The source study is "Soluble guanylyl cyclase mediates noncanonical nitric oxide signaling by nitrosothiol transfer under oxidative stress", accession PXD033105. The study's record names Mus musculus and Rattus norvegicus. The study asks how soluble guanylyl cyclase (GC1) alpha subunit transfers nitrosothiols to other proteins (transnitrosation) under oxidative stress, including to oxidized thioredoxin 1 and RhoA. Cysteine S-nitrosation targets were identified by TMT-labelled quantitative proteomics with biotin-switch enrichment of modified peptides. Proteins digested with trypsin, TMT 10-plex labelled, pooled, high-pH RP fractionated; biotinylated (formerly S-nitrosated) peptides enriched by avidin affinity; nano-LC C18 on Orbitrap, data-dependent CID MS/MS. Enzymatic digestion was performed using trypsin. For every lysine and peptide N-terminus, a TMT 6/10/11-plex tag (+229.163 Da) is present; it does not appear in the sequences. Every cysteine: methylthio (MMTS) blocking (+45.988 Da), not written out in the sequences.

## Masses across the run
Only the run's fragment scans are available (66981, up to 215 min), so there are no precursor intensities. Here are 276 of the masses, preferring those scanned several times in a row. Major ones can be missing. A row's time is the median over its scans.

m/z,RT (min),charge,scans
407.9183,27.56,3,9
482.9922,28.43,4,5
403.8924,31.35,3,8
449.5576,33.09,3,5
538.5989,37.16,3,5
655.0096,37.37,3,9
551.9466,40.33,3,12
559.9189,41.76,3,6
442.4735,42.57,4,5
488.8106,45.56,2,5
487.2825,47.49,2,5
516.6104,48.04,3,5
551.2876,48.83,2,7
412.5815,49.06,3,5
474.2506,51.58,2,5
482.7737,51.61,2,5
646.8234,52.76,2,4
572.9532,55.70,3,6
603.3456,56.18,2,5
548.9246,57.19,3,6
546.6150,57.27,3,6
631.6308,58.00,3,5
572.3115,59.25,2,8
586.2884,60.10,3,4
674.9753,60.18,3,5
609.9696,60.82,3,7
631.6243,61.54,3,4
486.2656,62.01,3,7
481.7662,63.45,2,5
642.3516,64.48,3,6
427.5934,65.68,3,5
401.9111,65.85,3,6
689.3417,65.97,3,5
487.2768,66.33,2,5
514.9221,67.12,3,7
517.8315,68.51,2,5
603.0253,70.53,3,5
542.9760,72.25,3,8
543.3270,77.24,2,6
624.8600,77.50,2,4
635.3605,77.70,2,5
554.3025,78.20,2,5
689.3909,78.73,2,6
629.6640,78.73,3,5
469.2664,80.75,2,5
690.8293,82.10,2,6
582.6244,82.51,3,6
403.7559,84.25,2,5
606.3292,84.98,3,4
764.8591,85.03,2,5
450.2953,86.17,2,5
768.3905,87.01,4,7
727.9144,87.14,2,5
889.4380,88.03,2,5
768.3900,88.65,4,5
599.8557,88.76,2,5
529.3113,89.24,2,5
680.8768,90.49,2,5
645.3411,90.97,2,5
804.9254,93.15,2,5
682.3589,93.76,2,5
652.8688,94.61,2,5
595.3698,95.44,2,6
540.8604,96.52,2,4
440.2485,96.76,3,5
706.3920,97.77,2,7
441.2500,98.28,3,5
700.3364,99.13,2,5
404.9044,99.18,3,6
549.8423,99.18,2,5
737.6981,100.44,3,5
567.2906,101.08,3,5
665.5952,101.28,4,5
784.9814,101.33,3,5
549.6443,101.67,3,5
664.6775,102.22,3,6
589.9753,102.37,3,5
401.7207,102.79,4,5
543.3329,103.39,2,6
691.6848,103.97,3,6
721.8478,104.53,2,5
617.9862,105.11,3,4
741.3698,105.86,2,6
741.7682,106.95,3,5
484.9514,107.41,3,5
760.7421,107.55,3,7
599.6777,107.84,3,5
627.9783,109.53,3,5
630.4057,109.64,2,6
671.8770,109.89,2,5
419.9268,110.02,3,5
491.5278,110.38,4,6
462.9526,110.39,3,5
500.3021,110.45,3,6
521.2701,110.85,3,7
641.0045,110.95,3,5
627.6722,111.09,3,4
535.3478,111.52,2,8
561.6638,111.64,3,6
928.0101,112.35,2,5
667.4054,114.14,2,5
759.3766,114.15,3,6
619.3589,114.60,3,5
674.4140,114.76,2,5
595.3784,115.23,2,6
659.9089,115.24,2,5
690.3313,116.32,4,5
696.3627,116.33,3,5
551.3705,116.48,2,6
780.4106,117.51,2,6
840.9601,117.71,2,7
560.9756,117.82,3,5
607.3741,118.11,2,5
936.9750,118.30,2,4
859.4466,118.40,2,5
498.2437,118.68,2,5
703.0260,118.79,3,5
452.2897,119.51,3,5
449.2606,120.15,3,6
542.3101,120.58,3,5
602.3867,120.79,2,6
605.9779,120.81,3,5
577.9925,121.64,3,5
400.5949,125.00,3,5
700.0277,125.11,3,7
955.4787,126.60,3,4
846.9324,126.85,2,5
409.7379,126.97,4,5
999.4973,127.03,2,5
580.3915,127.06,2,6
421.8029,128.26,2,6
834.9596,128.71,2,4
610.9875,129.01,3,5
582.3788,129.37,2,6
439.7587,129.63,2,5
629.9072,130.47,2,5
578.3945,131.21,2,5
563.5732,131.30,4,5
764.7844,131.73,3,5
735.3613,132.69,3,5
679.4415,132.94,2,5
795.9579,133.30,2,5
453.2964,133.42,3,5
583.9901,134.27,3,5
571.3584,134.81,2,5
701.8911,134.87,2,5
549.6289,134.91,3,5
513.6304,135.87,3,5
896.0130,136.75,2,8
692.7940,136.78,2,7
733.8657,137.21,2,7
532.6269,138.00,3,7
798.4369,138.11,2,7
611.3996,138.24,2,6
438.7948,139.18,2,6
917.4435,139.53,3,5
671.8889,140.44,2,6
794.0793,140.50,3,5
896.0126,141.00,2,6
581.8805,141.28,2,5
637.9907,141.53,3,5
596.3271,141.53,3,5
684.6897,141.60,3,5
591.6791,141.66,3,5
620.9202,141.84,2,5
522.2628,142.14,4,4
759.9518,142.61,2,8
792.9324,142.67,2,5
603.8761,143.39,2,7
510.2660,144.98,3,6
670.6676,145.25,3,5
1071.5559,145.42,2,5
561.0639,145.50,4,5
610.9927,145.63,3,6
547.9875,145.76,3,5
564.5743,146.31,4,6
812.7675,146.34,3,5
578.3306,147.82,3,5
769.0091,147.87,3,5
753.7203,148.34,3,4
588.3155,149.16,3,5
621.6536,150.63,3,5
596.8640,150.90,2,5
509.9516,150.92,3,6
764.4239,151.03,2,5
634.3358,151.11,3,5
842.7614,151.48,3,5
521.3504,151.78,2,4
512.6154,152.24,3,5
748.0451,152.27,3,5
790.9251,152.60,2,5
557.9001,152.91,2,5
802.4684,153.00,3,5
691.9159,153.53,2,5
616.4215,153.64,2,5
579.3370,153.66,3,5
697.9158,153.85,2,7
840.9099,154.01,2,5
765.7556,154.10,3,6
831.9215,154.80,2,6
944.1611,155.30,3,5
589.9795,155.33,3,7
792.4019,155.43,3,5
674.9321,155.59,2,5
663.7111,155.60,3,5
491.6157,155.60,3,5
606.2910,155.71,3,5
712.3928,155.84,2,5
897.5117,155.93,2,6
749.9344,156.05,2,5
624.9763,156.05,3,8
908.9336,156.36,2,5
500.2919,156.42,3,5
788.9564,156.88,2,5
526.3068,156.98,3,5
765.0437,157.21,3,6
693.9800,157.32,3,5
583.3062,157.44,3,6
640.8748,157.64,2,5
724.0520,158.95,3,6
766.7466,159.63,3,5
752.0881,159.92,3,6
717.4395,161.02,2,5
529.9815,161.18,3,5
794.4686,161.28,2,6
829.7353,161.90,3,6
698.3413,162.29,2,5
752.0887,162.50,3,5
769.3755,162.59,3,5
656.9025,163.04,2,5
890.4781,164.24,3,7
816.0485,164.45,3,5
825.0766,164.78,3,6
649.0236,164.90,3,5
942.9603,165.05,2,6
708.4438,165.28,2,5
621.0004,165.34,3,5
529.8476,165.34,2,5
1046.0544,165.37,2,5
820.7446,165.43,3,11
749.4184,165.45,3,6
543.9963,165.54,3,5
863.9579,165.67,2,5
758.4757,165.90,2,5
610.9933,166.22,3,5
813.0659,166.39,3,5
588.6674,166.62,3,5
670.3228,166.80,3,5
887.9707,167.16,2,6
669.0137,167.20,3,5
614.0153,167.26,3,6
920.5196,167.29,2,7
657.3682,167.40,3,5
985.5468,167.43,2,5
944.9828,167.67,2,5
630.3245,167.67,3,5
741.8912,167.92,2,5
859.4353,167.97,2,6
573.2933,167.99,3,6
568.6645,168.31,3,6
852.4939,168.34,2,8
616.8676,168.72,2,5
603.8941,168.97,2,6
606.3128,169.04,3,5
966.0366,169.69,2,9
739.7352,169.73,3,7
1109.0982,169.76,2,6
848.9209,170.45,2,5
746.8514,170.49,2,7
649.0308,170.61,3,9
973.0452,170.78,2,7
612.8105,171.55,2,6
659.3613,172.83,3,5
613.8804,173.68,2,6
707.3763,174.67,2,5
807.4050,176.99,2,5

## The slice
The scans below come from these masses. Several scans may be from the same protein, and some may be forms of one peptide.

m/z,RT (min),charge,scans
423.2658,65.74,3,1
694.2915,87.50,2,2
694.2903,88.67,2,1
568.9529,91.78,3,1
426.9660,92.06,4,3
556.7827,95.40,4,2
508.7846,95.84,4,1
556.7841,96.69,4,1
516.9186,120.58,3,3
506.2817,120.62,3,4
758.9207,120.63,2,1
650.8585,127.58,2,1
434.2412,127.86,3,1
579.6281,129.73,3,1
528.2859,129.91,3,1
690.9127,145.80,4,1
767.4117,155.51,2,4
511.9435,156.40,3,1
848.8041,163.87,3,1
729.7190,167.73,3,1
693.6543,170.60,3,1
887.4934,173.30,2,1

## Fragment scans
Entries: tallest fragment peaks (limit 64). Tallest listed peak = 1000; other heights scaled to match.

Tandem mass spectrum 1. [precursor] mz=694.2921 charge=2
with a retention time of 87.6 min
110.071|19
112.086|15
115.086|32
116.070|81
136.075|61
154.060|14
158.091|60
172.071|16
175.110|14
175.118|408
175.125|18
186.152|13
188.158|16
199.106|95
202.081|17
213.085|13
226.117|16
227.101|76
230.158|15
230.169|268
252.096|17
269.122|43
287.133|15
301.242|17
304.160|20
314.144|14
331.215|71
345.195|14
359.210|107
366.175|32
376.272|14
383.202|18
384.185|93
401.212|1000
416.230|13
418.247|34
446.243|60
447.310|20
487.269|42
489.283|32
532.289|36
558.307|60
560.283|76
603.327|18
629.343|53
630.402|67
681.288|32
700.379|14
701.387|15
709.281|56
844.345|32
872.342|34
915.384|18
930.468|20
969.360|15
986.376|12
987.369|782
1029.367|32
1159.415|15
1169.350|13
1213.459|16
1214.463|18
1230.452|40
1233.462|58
First choice: ESNCYDPER, 0.99
Source protein: Clathrin heavy chain 1 (Cltc, P11442, Rattus norvegicus)
Explained peaks:
y1+: 175.118
y2+: 304.160
y3+: 401.212
y8+: 1029.367
b1+: 359.210
b2+: 446.243
b3+: 560.283
b4+: 709.281
b5+: 872.342
b6+: 987.369
b8+: 1213.459
y1-NH3+: 158.091
y2-NH3+: 287.133
y3-H2O+: 383.202
y3-NH3+: 384.185
b6-H2O+: 969.360
a1+: 331.215
a2+: 418.247
a3+: 532.289
a4+: 681.288
a5+: 844.345
internal PE-CO: 199.106
internal SN: 202.081
internal DP: 213.085
internal PE: 227.101
Imm-R-NH3: 112.086
Imm-Y: 136.075
intact tag: 230.169
b8+ iso1: 1214.463

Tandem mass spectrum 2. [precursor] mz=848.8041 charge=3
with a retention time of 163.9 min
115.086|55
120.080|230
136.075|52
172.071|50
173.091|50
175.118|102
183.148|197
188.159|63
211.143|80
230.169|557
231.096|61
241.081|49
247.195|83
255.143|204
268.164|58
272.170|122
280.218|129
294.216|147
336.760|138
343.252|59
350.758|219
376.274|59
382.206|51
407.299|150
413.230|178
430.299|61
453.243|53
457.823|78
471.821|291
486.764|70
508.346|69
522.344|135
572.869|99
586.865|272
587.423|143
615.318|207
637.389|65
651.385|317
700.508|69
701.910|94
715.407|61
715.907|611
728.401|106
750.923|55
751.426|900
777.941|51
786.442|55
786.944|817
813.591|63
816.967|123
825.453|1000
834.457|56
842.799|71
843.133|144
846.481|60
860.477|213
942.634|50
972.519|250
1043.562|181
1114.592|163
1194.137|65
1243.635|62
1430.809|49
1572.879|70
First choice: KLLETEEEAAFPLGNATPR, 0.99
Source protein: Amine oxidase [copper-containing] 3 (Aoc3, O08590, Rattus norvegicus)
Explained peaks:
y1+: 175.118
y2+: 272.170
y6+: 615.318
y7+: 728.401
y8+: 825.453
y8++: 413.230
y9+: 972.519
y9++: 486.764
y10+: 1043.562
y11+: 1114.592
y12+: 1243.635
b1+: 587.423
b1++: 294.216
b2+: 700.508
b2++: 350.758
b3+: 813.591
b3++: 407.299
b4+: 942.634
b4++: 471.821
b5++: 522.344
b6++: 586.865
b7++: 651.385
b8+: 1430.809
b8++: 715.907
b9++: 751.426
b10+: 1572.879
b10++: 786.944
b11++: 860.477
y2-NH3+: 255.143
b10-H2O++: 777.941
p-H2O+++: 842.799
p-NH3+++: 843.133
internal GN: 172.071
internal AT: 173.091
internal PL-CO: 183.148
internal PL: 211.143
internal ET: 231.096
internal PLG: 268.164
internal PLGN: 382.206
internal PLGNA: 453.243
Imm-F: 120.080
intact tag: 230.169

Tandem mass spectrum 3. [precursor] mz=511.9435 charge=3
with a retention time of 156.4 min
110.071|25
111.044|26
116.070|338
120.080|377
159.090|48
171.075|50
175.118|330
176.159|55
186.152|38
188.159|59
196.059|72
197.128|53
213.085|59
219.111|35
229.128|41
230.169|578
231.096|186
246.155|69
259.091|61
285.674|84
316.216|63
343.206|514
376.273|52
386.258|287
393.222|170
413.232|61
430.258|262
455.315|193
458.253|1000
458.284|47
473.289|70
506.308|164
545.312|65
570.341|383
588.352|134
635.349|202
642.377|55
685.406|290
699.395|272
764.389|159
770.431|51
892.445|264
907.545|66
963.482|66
First choice: NNLAGAEELFAR, 0.99
Source protein: Clathrin heavy chain 1 (Cltc, P11442, Rattus norvegicus)
Explained peaks:
y1+: 175.118
y2+: 246.155
y3+: 393.222
y4+: 506.308
y5+: 635.349
y6+: 764.389
y8+: 892.445
y9+: 963.482
b2+: 458.253
b4+: 642.377
b5+: 699.395
b6+: 770.431
y2-NH3+: 229.128
a1+: 316.216
a2+: 430.258
internal FA: 219.111
internal EE-CO: 231.096
internal EE: 259.091
Imm-F: 120.080
intact tag: 230.169

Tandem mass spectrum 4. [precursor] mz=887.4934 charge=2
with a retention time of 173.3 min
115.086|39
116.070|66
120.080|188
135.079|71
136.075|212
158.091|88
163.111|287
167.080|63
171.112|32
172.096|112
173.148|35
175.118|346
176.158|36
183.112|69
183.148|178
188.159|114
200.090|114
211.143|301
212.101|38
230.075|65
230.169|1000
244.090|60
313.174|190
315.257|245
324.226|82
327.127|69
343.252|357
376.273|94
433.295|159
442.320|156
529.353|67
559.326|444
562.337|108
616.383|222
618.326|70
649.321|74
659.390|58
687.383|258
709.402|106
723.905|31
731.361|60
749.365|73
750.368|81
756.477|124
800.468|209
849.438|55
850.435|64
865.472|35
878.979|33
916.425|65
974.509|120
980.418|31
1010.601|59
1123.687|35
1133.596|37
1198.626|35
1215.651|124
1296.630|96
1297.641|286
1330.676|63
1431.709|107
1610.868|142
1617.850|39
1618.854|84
First choice: LTDQLPLIIVCDR, 0.99
Source protein: Clathrin heavy chain 1 (Cltc, P11442, Rattus norvegicus)
Explained peaks:
y1+: 175.118
y8+: 974.509
y10+: 1215.651
y11+: 1330.676
b1+: 343.252
b3+: 559.326
b4+: 687.383
b5+: 800.468
b7+: 1010.601
b8+: 1123.687
y1-NH3+: 158.091
y10-NH3+: 1198.626
a1+: 315.257
a4+: 659.390
p-NH3++: 878.979
internal LPL: 324.226
intact tag: 230.169

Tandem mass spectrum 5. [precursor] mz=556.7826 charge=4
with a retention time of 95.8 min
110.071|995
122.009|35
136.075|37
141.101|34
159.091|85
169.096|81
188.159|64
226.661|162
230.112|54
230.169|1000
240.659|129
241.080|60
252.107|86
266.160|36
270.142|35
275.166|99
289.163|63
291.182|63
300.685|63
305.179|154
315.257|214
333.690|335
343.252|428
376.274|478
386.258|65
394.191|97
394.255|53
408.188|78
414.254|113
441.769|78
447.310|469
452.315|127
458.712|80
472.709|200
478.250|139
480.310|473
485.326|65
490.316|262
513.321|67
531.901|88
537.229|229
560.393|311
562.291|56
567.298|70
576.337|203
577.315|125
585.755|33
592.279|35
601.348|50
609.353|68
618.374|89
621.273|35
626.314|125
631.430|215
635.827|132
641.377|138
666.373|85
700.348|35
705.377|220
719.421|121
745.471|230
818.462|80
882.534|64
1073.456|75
First choice: IHEGCEEPATHNALAK, 0.99
Source protein: Clathrin heavy chain 1 (Cltc, P11442, Rattus norvegicus)
Explained peaks:
y1+: 376.274
y2+: 447.310
y3+: 560.393
y4+: 631.430
y5+: 745.471
y6+: 882.534
y6++: 441.769
y9++: 576.337
y11++: 705.377
b1+: 343.252
b2+: 480.310
b2++: 240.659
b3+: 609.353
b3++: 305.179
b4+: 666.373
b4++: 333.690
b5++: 408.188
b6++: 472.709
b7+: 1073.456
b7++: 537.229
b8++: 585.755
b9++: 621.273
b12+++: 531.901
a1+: 315.257
a2+: 452.315
internal PA-CO: 141.101
internal PA: 169.096
internal HN: 252.107
internal PAT: 270.142
internal PATHNA: 592.279
Imm-H: 110.071
intact tag: 230.169
Probably mixed in: M[+15.9949]TVQLETQNK/3 at m/z 555.97, with b2+ 478.250, y2+ 490.316, b3+ 577.315, y3+ 618.374, y4+ 719.421, b5+ 818.462

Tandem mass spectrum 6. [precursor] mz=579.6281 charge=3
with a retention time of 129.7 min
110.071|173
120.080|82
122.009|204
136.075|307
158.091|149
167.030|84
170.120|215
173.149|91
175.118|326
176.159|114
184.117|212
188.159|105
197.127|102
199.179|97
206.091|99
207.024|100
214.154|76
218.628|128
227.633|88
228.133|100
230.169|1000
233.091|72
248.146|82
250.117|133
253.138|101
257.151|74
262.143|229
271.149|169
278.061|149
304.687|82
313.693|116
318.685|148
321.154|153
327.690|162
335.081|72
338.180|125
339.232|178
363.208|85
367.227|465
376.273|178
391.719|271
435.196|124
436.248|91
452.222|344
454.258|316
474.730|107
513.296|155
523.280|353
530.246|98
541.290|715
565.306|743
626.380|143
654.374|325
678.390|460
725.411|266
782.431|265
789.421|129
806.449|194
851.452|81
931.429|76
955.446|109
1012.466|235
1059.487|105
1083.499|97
First choice: HSSLAGCQIINYR, 0.99
Source protein: Clathrin heavy chain 1 (Cltc, P11442, Rattus norvegicus)
Explained peaks:
y1+: 175.118
y2+: 338.180
y3+: 452.222
y4+: 565.306
y5+: 678.390
y6+: 806.449
y7+: 955.446
y8+: 1012.466
y9+: 1083.499
b1+: 367.227
b1++: 184.117
b2+: 454.258
b2++: 227.633
b3+: 541.290
b3++: 271.149
b4+: 654.374
b4++: 327.690
b5+: 725.411
b5++: 363.208
b6+: 782.431
b6++: 391.719
b7+: 931.429
b8+: 1059.487
b8++: 530.246
y1-NH3+: 158.091
y2-NH3+: 321.154
y3-NH3+: 435.196
y6-NH3+: 789.421
b2-H2O+: 436.248
b2-H2O++: 218.628
b3-H2O+: 523.280
b3-H2O++: 262.143
b4-H2O++: 318.685
a1+: 339.232
a3+: 513.296
a4+: 626.380
internal GC: 207.024
internal IN: 228.133
internal CQ: 278.061
internal GCQ: 335.081
Imm-H: 110.071
Imm-Y: 136.075
intact tag: 230.169

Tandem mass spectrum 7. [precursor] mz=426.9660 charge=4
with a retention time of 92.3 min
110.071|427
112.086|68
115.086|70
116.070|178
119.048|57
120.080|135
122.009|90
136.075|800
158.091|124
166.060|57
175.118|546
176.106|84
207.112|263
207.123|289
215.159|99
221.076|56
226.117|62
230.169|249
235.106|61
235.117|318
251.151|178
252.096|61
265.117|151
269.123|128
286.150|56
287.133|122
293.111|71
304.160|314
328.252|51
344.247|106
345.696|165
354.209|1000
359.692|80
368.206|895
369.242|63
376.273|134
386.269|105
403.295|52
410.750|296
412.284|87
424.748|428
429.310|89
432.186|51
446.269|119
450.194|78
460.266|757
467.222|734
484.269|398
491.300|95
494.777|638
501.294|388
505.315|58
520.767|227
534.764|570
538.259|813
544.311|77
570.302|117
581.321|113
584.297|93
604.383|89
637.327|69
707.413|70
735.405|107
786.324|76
First choice: RDPHLACVAYER, 0.99
Source protein: Clathrin heavy chain 1 (Cltc, P11442, Rattus norvegicus)
Explained peaks:
y1+: 175.118
y2+: 304.160
y3+: 467.222
y4+: 538.259
y5+: 637.327
y6+: 786.324
b1+: 386.269
b2+: 501.294
b2++: 251.151
b4+: 735.405
b4++: 368.206
b5++: 424.748
b6++: 460.266
b7++: 534.764
b8++: 584.297
y1-NH3+: 158.091
y2-H2O+: 286.150
y2-NH3+: 287.133
y3-NH3+: 450.194
b2-NH3+: 484.269
b3-NH3+: 581.321
b4-NH3++: 359.692
a4+: 707.413
internal AY-CO: 207.112
internal PH-CO: 207.123
internal AY: 235.106
internal PH: 235.117
internal YE-CO: 265.117
internal YE: 293.111
Imm-H: 110.071
Imm-R-NH3: 112.086
Imm-Y: 136.075
intact tag: 230.169

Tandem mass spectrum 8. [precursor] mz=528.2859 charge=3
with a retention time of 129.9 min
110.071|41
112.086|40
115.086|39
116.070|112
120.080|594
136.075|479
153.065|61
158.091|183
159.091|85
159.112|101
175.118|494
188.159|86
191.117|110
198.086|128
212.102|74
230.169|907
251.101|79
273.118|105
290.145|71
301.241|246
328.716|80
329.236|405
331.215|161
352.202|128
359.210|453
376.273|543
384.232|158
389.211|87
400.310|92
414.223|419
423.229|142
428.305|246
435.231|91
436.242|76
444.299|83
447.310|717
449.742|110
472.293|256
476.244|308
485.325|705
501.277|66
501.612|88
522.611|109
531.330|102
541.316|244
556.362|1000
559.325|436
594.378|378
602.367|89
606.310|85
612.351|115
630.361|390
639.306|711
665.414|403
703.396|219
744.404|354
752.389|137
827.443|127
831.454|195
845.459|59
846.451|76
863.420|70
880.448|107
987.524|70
First choice: VVGAM[+15.9949]QLYSVDR, 0.99
Source protein: Clathrin heavy chain 1 (Cltc, P11442, Rattus norvegicus)
Explained peaks:
y1+: 175.118
y2+: 290.145
y3+: 389.211
y4+: 476.244
y5+: 639.306
y6+: 752.389
y7+: 880.448
b1+: 329.236
b2+: 428.305
b3+: 485.325
b4+: 556.362
b5+: 703.396
b6+: 831.454
y1-NH3+: 158.091
y2-NH3+: 273.118
y7-NH3+: 863.420
a1+: 301.241
a2+: 400.310
p-NH3+++: 522.611
Imm-R-NH3: 112.086
Imm-Y: 136.075
intact tag: 230.169

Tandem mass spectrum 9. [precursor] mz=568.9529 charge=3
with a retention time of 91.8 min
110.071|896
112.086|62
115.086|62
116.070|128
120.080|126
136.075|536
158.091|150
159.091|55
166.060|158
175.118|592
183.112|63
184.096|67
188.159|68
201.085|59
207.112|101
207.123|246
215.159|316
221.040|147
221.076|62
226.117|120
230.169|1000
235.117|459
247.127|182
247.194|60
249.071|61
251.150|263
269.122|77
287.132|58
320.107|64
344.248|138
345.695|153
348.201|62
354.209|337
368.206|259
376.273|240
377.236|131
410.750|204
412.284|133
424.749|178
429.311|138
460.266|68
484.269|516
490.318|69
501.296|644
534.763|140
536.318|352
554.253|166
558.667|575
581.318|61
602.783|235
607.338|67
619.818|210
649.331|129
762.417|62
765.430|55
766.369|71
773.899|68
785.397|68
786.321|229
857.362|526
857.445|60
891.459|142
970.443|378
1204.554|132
The same neutral mass as scan 7, in a different charge state. Recurring here: scan 7's b2+, b2++, b4++, b5++, b6++, b7++, y1+ and y6+.
First choice: RDPHLACVAYER, 0.99
Source protein: Clathrin heavy chain 1 (Cltc, P11442, Rattus norvegicus)
Explained peaks:
y1+: 175.118
y6+: 786.321
y7+: 857.362
y8+: 970.443
y9++: 554.253
y10+: 1204.554
y10++: 602.783
b2+: 501.296
b2++: 251.150
b4++: 368.206
b5++: 424.749
b6++: 460.266
b7++: 534.763
b9++: 619.818
y1-NH3+: 158.091
y2-NH3+: 287.132
b2-NH3+: 484.269
b3-NH3+: 581.318
internal PH-CO: 207.123
internal AC: 221.040
internal CV-CO: 221.076
internal PH: 235.117
internal CV: 249.071
internal ACV: 320.107
internal PHL: 348.201
Imm-H: 110.071
Imm-R-NH3: 112.086
Imm-Y: 136.075
intact tag: 230.169

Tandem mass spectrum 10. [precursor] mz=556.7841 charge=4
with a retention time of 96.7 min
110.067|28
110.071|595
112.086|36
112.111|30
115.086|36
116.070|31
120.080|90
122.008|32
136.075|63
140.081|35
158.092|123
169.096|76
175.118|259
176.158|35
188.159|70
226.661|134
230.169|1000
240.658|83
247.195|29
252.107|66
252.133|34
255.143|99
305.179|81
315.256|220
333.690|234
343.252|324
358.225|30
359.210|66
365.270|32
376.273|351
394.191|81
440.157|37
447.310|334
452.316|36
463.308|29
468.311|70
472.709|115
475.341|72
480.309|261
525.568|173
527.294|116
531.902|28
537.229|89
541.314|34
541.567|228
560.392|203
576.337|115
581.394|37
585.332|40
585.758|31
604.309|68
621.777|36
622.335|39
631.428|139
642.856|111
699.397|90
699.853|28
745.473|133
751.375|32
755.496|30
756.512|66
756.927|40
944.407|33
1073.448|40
The same precursor as scan 5. Shared peaks include that scan's b8++, b12+++, y1+, y2+, y3+, y4+, y5+ and y9++.
First choice: IHEGCEEPATHNALAK, 0.99
Source protein: Clathrin heavy chain 1 (Cltc, P11442, Rattus norvegicus)
Explained peaks:
y1+: 376.273
y2+: 447.310
y3+: 560.392
y4+: 631.428
y5+: 745.473
y9++: 576.337
b1+: 343.252
b2+: 480.309
b2++: 240.658
b3++: 305.179
b4++: 333.690
b6+: 944.407
b6++: 472.709
b7+: 1073.448
b7++: 537.229
b8++: 585.758
b12+++: 531.902
a1+: 315.256
a2+: 452.316
internal PA: 169.096
internal HN: 252.107
Imm-H: 110.071
intact tag: 230.169

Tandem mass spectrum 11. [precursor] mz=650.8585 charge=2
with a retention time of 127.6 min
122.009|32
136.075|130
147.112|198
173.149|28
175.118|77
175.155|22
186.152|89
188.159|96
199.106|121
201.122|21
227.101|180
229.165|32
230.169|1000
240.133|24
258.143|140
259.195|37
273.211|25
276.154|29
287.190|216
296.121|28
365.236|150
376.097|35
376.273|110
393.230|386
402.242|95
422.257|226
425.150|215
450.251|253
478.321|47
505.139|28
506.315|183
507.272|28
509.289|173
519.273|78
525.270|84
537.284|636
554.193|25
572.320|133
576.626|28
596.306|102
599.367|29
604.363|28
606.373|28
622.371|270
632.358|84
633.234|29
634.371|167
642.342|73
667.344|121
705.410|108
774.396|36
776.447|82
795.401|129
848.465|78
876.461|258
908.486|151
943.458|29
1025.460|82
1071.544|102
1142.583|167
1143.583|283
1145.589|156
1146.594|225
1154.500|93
First choice: YIQAACK, 0.99
Source protein: Clathrin heavy chain 1 (Cltc, P11442, Rattus norvegicus)
Explained peaks:
y1+: 376.273
y2+: 525.270
y3+: 596.306
y4+: 667.344
y5+: 795.401
y6+: 908.486
b1+: 393.230
b2+: 506.315
b3+: 634.371
b4+: 705.410
b5+: 776.447
a1+: 365.236
a2+: 478.321
a3+: 606.373
p-NH3++: 642.342
Imm-Y: 136.075
intact tag: 230.169

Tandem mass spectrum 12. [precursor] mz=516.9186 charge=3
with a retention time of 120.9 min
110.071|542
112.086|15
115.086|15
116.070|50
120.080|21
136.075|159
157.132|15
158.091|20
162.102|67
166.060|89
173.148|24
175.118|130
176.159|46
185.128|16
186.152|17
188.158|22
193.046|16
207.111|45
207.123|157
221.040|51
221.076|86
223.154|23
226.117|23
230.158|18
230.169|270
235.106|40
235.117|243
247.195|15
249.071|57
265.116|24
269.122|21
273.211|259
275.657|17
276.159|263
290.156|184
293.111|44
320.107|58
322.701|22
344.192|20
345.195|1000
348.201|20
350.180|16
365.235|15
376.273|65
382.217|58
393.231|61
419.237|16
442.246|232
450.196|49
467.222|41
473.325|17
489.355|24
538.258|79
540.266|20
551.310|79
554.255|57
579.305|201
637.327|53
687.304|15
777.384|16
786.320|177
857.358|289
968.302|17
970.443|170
Against scan 7, this peptide measures about 156.10 Da lighter. The peaks in common include that scan's y1+, y3+, y4+, y5+ and y6+. Shifted by that mass, divided by the ion's charge: scan 7's b2+ to 345.195 (b1+ here), b4+ to 579.305 (b3+ here), b4++ to 290.156 (b3++ here), b6++ to 382.217 (b5++ here).
First choice: DPHLACVAYER, 0.99
Source protein: Clathrin heavy chain 1 (Cltc, P11442, Rattus norvegicus)
Explained peaks:
y1+: 175.118
y3+: 467.222
y4+: 538.258
y5+: 637.327
y6+: 786.320
y7+: 857.358
y8+: 970.443
y9++: 554.255
b1+: 345.195
b2+: 442.246
b3+: 579.305
b3++: 290.156
b5++: 382.217
y1-NH3+: 158.091
y3-NH3+: 450.196
a3+: 551.310
internal LA-CO: 157.132
internal LA: 185.128
internal AC-CO: 193.046
internal AY-CO: 207.111
internal PH-CO: 207.123
internal AC: 221.040
internal CV-CO: 221.076
internal AY: 235.106
internal PH: 235.117
internal CV: 249.071
internal YE-CO: 265.116
internal YE: 293.111
internal ACV: 320.107
internal PHL: 348.201
internal PHLA: 419.237
Imm-H: 110.071
Imm-R-NH3: 112.086
Imm-Y: 136.075
intact tag: 230.169

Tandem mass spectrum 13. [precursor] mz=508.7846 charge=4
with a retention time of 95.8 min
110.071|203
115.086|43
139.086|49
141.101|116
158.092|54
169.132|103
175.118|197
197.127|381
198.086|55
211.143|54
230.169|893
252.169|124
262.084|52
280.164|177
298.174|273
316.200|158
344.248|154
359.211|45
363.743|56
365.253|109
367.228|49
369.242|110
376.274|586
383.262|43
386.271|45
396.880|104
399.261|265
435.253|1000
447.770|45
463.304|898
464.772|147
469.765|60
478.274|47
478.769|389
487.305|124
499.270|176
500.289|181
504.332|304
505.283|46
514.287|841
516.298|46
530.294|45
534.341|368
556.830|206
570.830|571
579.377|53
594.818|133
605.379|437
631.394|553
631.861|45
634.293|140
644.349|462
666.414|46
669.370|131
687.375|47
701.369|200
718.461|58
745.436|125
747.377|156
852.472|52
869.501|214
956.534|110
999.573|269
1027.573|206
First choice: RPISADSAIM[+15.9949]NPASK, 0.99
Source protein: Clathrin heavy chain 1 (Cltc, P11442, Rattus norvegicus)
Explained peaks:
y1+: 376.274
y2+: 463.304
y3+: 534.341
y4+: 631.394
y4++: 316.200
y5+: 745.436
b1+: 386.271
b6+: 869.501
b6++: 435.253
b7+: 956.534
b7++: 478.769
b8+: 1027.573
b8++: 514.287
b9++: 570.830
b10++: 644.349
b11++: 701.369
b3-NH3+: 579.377
b4-NH3+: 666.414
b6-NH3+: 852.472
b7-H2O++: 469.765
b8-H2O++: 505.283
a8+: 999.573
internal PI: 211.143
internal M[+15.9949]N: 262.084
internal PIS-H2O: 280.164
internal PIS: 298.174
intact tag: 230.169

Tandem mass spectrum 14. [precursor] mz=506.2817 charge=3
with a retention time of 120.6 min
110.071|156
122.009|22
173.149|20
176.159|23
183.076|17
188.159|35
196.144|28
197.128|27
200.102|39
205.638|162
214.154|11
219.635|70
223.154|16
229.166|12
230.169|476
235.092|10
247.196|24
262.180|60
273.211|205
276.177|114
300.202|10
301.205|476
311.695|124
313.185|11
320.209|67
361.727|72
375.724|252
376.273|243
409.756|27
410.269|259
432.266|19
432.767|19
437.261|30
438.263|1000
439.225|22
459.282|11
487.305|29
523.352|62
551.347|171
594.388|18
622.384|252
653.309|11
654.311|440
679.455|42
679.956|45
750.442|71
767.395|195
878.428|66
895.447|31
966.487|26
First choice: AHIAQLCEK, 0.99
Source protein: Clathrin heavy chain 1 (Cltc, P11442, Rattus norvegicus)
Explained peaks:
y1+: 376.273
y3+: 654.311
y4+: 767.395
y5+: 895.447
y6+: 966.487
b1+: 301.205
b2+: 438.263
b2++: 219.635
b3+: 551.347
b3++: 276.177
b4+: 622.384
b4++: 311.695
b5+: 750.442
b5++: 375.724
b6++: 432.266
y2-H2O+: 487.305
y5-NH3+: 878.428
y5-H2O++: 439.225
a1+: 273.211
a2+: 410.269
a3+: 523.352
a4+: 594.388
internal AQ: 200.102
internal IAQ: 313.185
Imm-H: 110.071
intact tag: 230.169
b6++ iso1: 432.767

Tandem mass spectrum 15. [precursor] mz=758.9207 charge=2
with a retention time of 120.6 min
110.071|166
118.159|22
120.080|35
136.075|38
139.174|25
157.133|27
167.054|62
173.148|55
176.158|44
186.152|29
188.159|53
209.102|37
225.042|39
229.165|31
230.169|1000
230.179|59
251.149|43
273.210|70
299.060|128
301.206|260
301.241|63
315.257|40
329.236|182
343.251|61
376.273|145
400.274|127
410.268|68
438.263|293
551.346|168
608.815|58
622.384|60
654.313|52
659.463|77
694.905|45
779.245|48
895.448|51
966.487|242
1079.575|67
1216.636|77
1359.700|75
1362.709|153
The same neutral mass as scan 14, at another charge and at about the same time. The peaks in common include that scan's b1+, b2+, b3+, b4+, y1+, y3+, y5+ and y6+.
First choice: AHIAQLCEK, 0.99
Source protein: Clathrin heavy chain 1 (Cltc, P11442, Rattus norvegicus)
Explained peaks:
y1+: 376.273
y3+: 654.313
y5+: 895.448
y6+: 966.487
y7+: 1079.575
y8+: 1216.636
y8++: 608.815
b1+: 301.206
b2+: 438.263
b3+: 551.346
b4+: 622.384
a1+: 273.210
a2+: 410.268
internal HI: 251.149
Imm-H: 110.071
intact tag: 230.169

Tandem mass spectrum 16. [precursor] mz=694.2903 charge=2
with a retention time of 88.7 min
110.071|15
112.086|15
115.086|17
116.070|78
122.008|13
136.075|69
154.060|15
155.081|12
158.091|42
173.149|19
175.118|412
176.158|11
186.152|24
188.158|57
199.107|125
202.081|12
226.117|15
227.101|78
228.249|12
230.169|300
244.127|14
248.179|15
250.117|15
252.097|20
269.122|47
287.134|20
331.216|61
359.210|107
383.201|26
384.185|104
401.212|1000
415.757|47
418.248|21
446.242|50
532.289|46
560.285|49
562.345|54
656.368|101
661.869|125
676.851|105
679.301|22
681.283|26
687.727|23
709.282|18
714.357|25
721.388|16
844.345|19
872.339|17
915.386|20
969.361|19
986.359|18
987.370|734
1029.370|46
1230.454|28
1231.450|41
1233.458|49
Same precursor as scan 1. Shared peaks include that scan's b2+, b3+, b4+, b5+, b6+, y1+, y3+ and y8+.
First choice: ESNCYDPER, 0.99
Source protein: Clathrin heavy chain 1 (Cltc, P11442, Rattus norvegicus)
Explained peaks:
y1+: 175.118
y3+: 401.212
y5+: 679.301
y8+: 1029.370
b1+: 359.210
b2+: 446.242
b3+: 560.285
b4+: 709.282
b5+: 872.339
b6+: 987.370
y1-NH3+: 158.091
y2-NH3+: 287.134
y3-H2O+: 383.201
y3-NH3+: 384.185
b6-H2O+: 969.361
a1+: 331.216
a2+: 418.248
a3+: 532.289
a4+: 681.283
a5+: 844.345
internal PE-CO: 199.107
internal SN: 202.081
internal PE: 227.101
Imm-R-NH3: 112.086
Imm-Y: 136.075
intact tag: 230.169

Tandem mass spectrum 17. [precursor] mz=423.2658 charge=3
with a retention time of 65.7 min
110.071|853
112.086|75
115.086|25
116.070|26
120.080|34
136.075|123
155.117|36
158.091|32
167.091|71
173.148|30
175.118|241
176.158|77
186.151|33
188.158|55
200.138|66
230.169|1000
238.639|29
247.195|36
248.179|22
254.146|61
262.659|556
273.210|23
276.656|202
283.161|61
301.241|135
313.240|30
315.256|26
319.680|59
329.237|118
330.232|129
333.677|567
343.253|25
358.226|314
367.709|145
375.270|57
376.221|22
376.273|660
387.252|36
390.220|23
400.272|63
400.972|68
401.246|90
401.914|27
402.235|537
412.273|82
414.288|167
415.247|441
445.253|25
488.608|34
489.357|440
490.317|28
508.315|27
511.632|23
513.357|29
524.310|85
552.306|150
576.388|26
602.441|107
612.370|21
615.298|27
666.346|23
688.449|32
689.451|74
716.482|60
First choice: QGHNLLK, 0.99
Source protein: Amine oxidase [copper-containing] 3 (Aoc3, O08590, Rattus norvegicus)
Explained peaks:
y1+: 376.273
y2+: 489.357
y3+: 602.441
y4+: 716.482
b1+: 358.226
b2+: 415.247
b3+: 552.306
b3++: 276.656
b4+: 666.346
b4++: 333.677
b5++: 390.220
a1+: 330.232
a2+: 387.252
a3+: 524.310
Imm-H: 110.071
intact tag: 230.169

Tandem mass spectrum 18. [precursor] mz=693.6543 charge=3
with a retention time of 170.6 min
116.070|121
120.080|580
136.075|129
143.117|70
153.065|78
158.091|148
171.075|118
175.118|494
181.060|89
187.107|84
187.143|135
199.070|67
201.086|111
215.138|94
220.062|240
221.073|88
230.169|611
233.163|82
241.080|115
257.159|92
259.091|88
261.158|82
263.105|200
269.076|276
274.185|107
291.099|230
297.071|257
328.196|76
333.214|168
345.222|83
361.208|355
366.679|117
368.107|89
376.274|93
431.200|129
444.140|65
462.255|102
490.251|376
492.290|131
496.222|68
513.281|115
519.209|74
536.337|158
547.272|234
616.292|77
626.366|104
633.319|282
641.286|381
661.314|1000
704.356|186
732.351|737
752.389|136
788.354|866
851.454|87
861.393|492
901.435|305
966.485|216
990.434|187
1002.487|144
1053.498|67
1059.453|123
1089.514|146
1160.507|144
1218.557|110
First choice: MEGNAEESTLFCFAVR, 0.99
Source protein: Clathrin heavy chain 1 (Cltc, P11442, Rattus norvegicus)
Explained peaks:
y1+: 175.118
y2+: 274.185
y3+: 345.222
y4+: 492.290
y5+: 641.286
y6+: 788.354
y7+: 901.435
y8+: 1002.487
y9+: 1089.514
y10+: 1218.557
b1+: 361.208
b2+: 490.251
b3+: 547.272
b4+: 661.314
b5+: 732.351
b6+: 861.393
b7+: 990.434
y1-NH3+: 158.091
y2-NH3+: 257.159
y3-NH3+: 328.196
b8-H2O+: 1059.453
b9-H2O+: 1160.507
a1+: 333.214
a2+: 462.255
a4+: 633.319
a5+: 704.356
internal TL-CO: 187.143
internal AE: 201.086
internal TL: 215.138
internal LF-CO: 233.163
internal EE-H2O: 241.080
internal EE: 259.091
internal LF: 261.158
internal FC-CO: 269.076
internal FC: 297.071
internal CFA: 368.107
internal FCF: 444.140
Imm-F: 120.080
intact tag: 230.169

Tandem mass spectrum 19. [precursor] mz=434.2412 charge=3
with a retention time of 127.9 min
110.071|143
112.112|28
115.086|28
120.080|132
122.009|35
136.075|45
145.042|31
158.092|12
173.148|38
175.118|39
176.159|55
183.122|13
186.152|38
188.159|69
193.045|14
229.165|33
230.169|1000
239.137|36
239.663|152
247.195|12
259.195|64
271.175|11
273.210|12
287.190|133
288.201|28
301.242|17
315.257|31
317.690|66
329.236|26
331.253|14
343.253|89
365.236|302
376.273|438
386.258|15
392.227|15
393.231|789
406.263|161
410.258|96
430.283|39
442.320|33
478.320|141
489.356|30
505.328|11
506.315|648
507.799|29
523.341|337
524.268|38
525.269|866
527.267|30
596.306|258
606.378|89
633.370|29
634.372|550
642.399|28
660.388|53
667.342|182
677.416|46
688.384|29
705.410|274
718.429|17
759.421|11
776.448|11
Same neutral mass as scan 11, at another charge and at about the same time. The peaks in common include that scan's b2+, b3+, b4+, b5+, y1+, y2+, y3+ and y4+.
First choice: YIQAACK, 0.99
Source protein: Clathrin heavy chain 1 (Cltc, P11442, Rattus norvegicus)
Explained peaks:
y1+: 376.273
y2+: 525.269
y3+: 596.306
y4+: 667.342
b1+: 393.231
b2+: 506.315
b3+: 634.372
b4+: 705.410
b5+: 776.448
b4-NH3+: 688.384
b5-NH3+: 759.421
a1+: 365.236
a2+: 478.320
a3+: 606.378
a4+: 677.416
Imm-Y: 136.075
intact tag: 230.169

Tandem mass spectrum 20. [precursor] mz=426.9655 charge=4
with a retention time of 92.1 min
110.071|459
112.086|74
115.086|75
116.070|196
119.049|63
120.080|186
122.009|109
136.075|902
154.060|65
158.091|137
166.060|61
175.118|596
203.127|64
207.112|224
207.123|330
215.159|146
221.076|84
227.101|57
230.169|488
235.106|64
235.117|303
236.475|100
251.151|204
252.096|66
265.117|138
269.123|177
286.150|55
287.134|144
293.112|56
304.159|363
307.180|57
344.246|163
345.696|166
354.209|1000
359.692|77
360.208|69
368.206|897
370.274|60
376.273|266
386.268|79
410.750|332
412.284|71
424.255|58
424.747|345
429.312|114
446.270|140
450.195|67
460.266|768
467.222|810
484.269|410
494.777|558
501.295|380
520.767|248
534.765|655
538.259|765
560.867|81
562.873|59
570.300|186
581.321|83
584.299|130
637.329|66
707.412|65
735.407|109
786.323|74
The same precursor as scan 7 and at about the same time. The peaks in common include that scan's b7++, b8++, y1+, y2+, y3+, y4+, y5+ and y6+.
First choice: RDPHLACVAYER, 0.99
Source protein: Clathrin heavy chain 1 (Cltc, P11442, Rattus norvegicus)
Explained peaks:
y1+: 175.118
y2+: 304.159
y3+: 467.222
y4+: 538.259
y5+: 637.329
y6+: 786.323
b1+: 386.268
b2+: 501.295
b2++: 251.151
b4+: 735.407
b4++: 368.206
b5++: 424.747
b6++: 460.266
b6+++: 307.180
b7++: 534.765
b8++: 584.299
y1-NH3+: 158.091
y2-H2O+: 286.150
y2-NH3+: 287.134
y3-NH3+: 450.195
b2-NH3+: 484.269
b3-NH3+: 581.321
b4-NH3++: 359.692
a4+: 707.412
internal AY-CO: 207.112
internal PH-CO: 207.123
internal AY: 235.106
internal PH: 235.117
internal YE-CO: 265.117
internal YE: 293.112
Imm-H: 110.071
Imm-R-NH3: 112.086
Imm-Y: 136.075
intact tag: 230.169

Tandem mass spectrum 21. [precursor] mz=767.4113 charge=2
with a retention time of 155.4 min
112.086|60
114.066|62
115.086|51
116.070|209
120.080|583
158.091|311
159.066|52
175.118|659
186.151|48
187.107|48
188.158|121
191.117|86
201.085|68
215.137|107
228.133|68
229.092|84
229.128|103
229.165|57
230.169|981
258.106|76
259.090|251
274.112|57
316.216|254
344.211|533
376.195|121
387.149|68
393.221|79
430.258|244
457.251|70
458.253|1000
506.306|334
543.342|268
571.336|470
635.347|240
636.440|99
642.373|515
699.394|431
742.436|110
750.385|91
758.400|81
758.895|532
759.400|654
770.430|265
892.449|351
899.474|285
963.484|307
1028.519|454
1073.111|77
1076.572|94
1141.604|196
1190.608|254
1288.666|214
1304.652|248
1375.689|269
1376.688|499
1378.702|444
Same neutral mass as scan 3, at another charge. The peaks in common include scan 3's b5+, b6+, y1+, y3+, y4+, y5+, y8+ and y9+.
First choice: NNLAGAEELFAR, 0.99
Source protein: Clathrin heavy chain 1 (Cltc, P11442, Rattus norvegicus)
Explained peaks:
y1+: 175.118
y3+: 393.221
y4+: 506.306
y5+: 635.347
y8+: 892.449
y9+: 963.484
y10+: 1076.572
y11+: 1190.608
b1+: 344.211
b2+: 458.253
b3+: 571.336
b4+: 642.373
b5+: 699.394
b6+: 770.430
b7+: 899.474
b8+: 1028.519
b9+: 1141.604
b10+: 1288.666
y1-NH3+: 158.091
y2-NH3+: 229.128
y3-NH3+: 376.195
a1+: 316.216
a2+: 430.258
a3+: 543.342
a6+: 742.436
p-H2O++: 758.400
p-NH3++: 758.895
internal AE: 201.085
internal NL: 228.133
internal GAE: 258.106
internal EE: 259.090
internal GAEE: 387.149
Imm-R-NH3: 112.086
Imm-F: 120.080
intact tag: 230.169
p-NH3++ iso1: 759.400

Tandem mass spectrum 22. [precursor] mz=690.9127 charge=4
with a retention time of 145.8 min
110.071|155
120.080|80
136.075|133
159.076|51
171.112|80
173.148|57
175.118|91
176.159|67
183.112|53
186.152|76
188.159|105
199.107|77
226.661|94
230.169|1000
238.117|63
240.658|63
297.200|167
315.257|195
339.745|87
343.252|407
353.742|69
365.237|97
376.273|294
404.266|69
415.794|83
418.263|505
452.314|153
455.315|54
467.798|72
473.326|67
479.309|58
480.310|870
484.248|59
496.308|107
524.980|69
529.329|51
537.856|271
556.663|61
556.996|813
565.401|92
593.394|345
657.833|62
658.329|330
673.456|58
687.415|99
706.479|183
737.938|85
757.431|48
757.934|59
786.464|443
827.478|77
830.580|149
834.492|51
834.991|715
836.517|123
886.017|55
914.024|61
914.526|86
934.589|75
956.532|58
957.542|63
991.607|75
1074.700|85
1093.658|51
First choice: LHIIEVGTPPTGNQPFPKK, 0.99
Source protein: Clathrin heavy chain 1 (Cltc, P11442, Rattus norvegicus)
Explained peaks:
y1+: 376.273
y3+: 830.580
y3++: 415.794
y5+: 1074.700
y5++: 537.856
y8++: 687.415
y9++: 737.938
y10++: 786.464
y11++: 834.991
y11+++: 556.996
y13++: 914.024
b1+: 343.252
b2+: 480.310
b2++: 240.658
b3+: 593.394
b3++: 297.200
b4+: 706.479
b4++: 353.742
b5++: 418.263
b6+: 934.589
b6++: 467.798
b7+: 991.607
b7++: 496.308
a1+: 315.257
a2+: 452.314
a3+: 565.401
internal GT: 159.076
internal TP-CO: 171.112
internal TP: 199.107
internal PK: 455.315
Imm-H: 110.071
Imm-F: 120.080
intact tag: 230.169
y13++ iso1: 914.526

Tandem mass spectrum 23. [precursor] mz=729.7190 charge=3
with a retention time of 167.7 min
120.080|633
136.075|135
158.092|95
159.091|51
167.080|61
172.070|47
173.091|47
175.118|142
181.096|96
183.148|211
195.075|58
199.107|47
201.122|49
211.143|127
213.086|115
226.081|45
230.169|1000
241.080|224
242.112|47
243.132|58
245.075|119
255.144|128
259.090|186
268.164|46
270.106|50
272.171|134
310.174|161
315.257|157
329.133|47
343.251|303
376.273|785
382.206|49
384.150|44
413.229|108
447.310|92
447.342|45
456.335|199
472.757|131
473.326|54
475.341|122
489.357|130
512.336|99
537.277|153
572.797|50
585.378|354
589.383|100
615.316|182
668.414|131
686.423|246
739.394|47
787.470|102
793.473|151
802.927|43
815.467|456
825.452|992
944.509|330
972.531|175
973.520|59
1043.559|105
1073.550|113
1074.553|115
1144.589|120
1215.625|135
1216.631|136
Compared with scan 2, the neutral mass is about 357.26 Da lighter. Shared peaks include scan 2's y1+, y2+, y6+, y8+, y8++ and y10+. Moved by the same mass: that scan's b2+ to 343.251 (b1+ here), b3+ to 456.335 (b2+ here), b4+ to 585.378 (b3+ here), b8+ to 1073.550 (b7+ here), b10+ to 1215.625 (b9+ here).
First choice: LLETEEEAAFPLGNATPR, 0.99
Source protein: Amine oxidase [copper-containing] 3 (Aoc3, O08590, Rattus norvegicus)
Explained peaks:
y1+: 175.118
y2+: 272.171
y6+: 615.316
y8+: 825.452
y8++: 413.229
y10+: 1043.559
b1+: 343.251
b2+: 456.335
b3+: 585.378
b4+: 686.423
b5+: 815.467
b6+: 944.509
b7+: 1073.550
b8+: 1144.589
b9+: 1215.625
y1-NH3+: 158.092
y2-NH3+: 255.144
b4-H2O+: 668.414
a1+: 315.257
a5+: 787.470
internal GN: 172.070
internal AT: 173.091
internal TP-H2O: 181.096
internal PL-CO: 183.148
internal TP: 199.107
internal PL: 211.143
internal EE-H2O: 241.080
internal LE: 243.132
internal EE: 259.090
internal PLG: 268.164
internal PLGN: 382.206
Imm-F: 120.080
intact tag: 230.169
b7+ iso1: 1074.553
b9+ iso1: 1216.631

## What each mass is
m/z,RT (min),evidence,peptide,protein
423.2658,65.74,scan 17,QGHNLLK,Aoc3
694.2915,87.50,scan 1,ESNCYDPER,Cltc
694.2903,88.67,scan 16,ESNCYDPER,Cltc
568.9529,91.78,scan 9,RDPHLACVAYER,Cltc
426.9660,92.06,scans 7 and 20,RDPHLACVAYER,Cltc
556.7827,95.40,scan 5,IHEGCEEPATHNALAK,Cltc
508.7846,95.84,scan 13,RPISADSAIM[+15.9949]NPASK,Cltc
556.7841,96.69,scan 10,IHEGCEEPATHNALAK,Cltc
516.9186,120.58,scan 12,DPHLACVAYER,Cltc
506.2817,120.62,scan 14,AHIAQLCEK,Cltc
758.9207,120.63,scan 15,AHIAQLCEK,Cltc
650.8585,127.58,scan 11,YIQAACK,Cltc
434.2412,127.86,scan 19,YIQAACK,Cltc
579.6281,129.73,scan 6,HSSLAGCQIINYR,Cltc
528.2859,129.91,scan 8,VVGAM[+15.9949]QLYSVDR,Cltc
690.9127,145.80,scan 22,LHIIEVGTPPTGNQPFPKK,Cltc
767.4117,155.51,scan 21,NNLAGAEELFAR,Cltc
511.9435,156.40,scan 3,NNLAGAEELFAR,Cltc
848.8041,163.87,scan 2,KLLETEEEAAFPLGNATPR,Aoc3
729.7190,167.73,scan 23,LLETEEEAAFPLGNATPR,Aoc3
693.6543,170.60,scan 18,MEGNAEESTLFCFAVR,Cltc
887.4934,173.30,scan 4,LTDQLPLIIVCDR,Cltc

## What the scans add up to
- Scans 1, 3, 4, 5, 6, 7, 8, 9, 10, 11, 12, 13, 14, 15, 16, 18, 19, 20, 21 and 22: 13 peptides of Clathrin heavy chain 1 (Cltc, P11442, Rattus norvegicus). These scans cover residues 64-78, 145-157, 177-188, 206-221, 228-246, 355-366, 611-619, 731-737, 750-758, 768-780, 866-881 and 912-923 of its 1675 residues.
- Scans 2, 17 and 23: 3 peptides of Amine oxidase [copper-containing] 3 (Aoc3, O08590, Rattus norvegicus). These scans cover residues 204-210 and 567-585 of its 763 residues.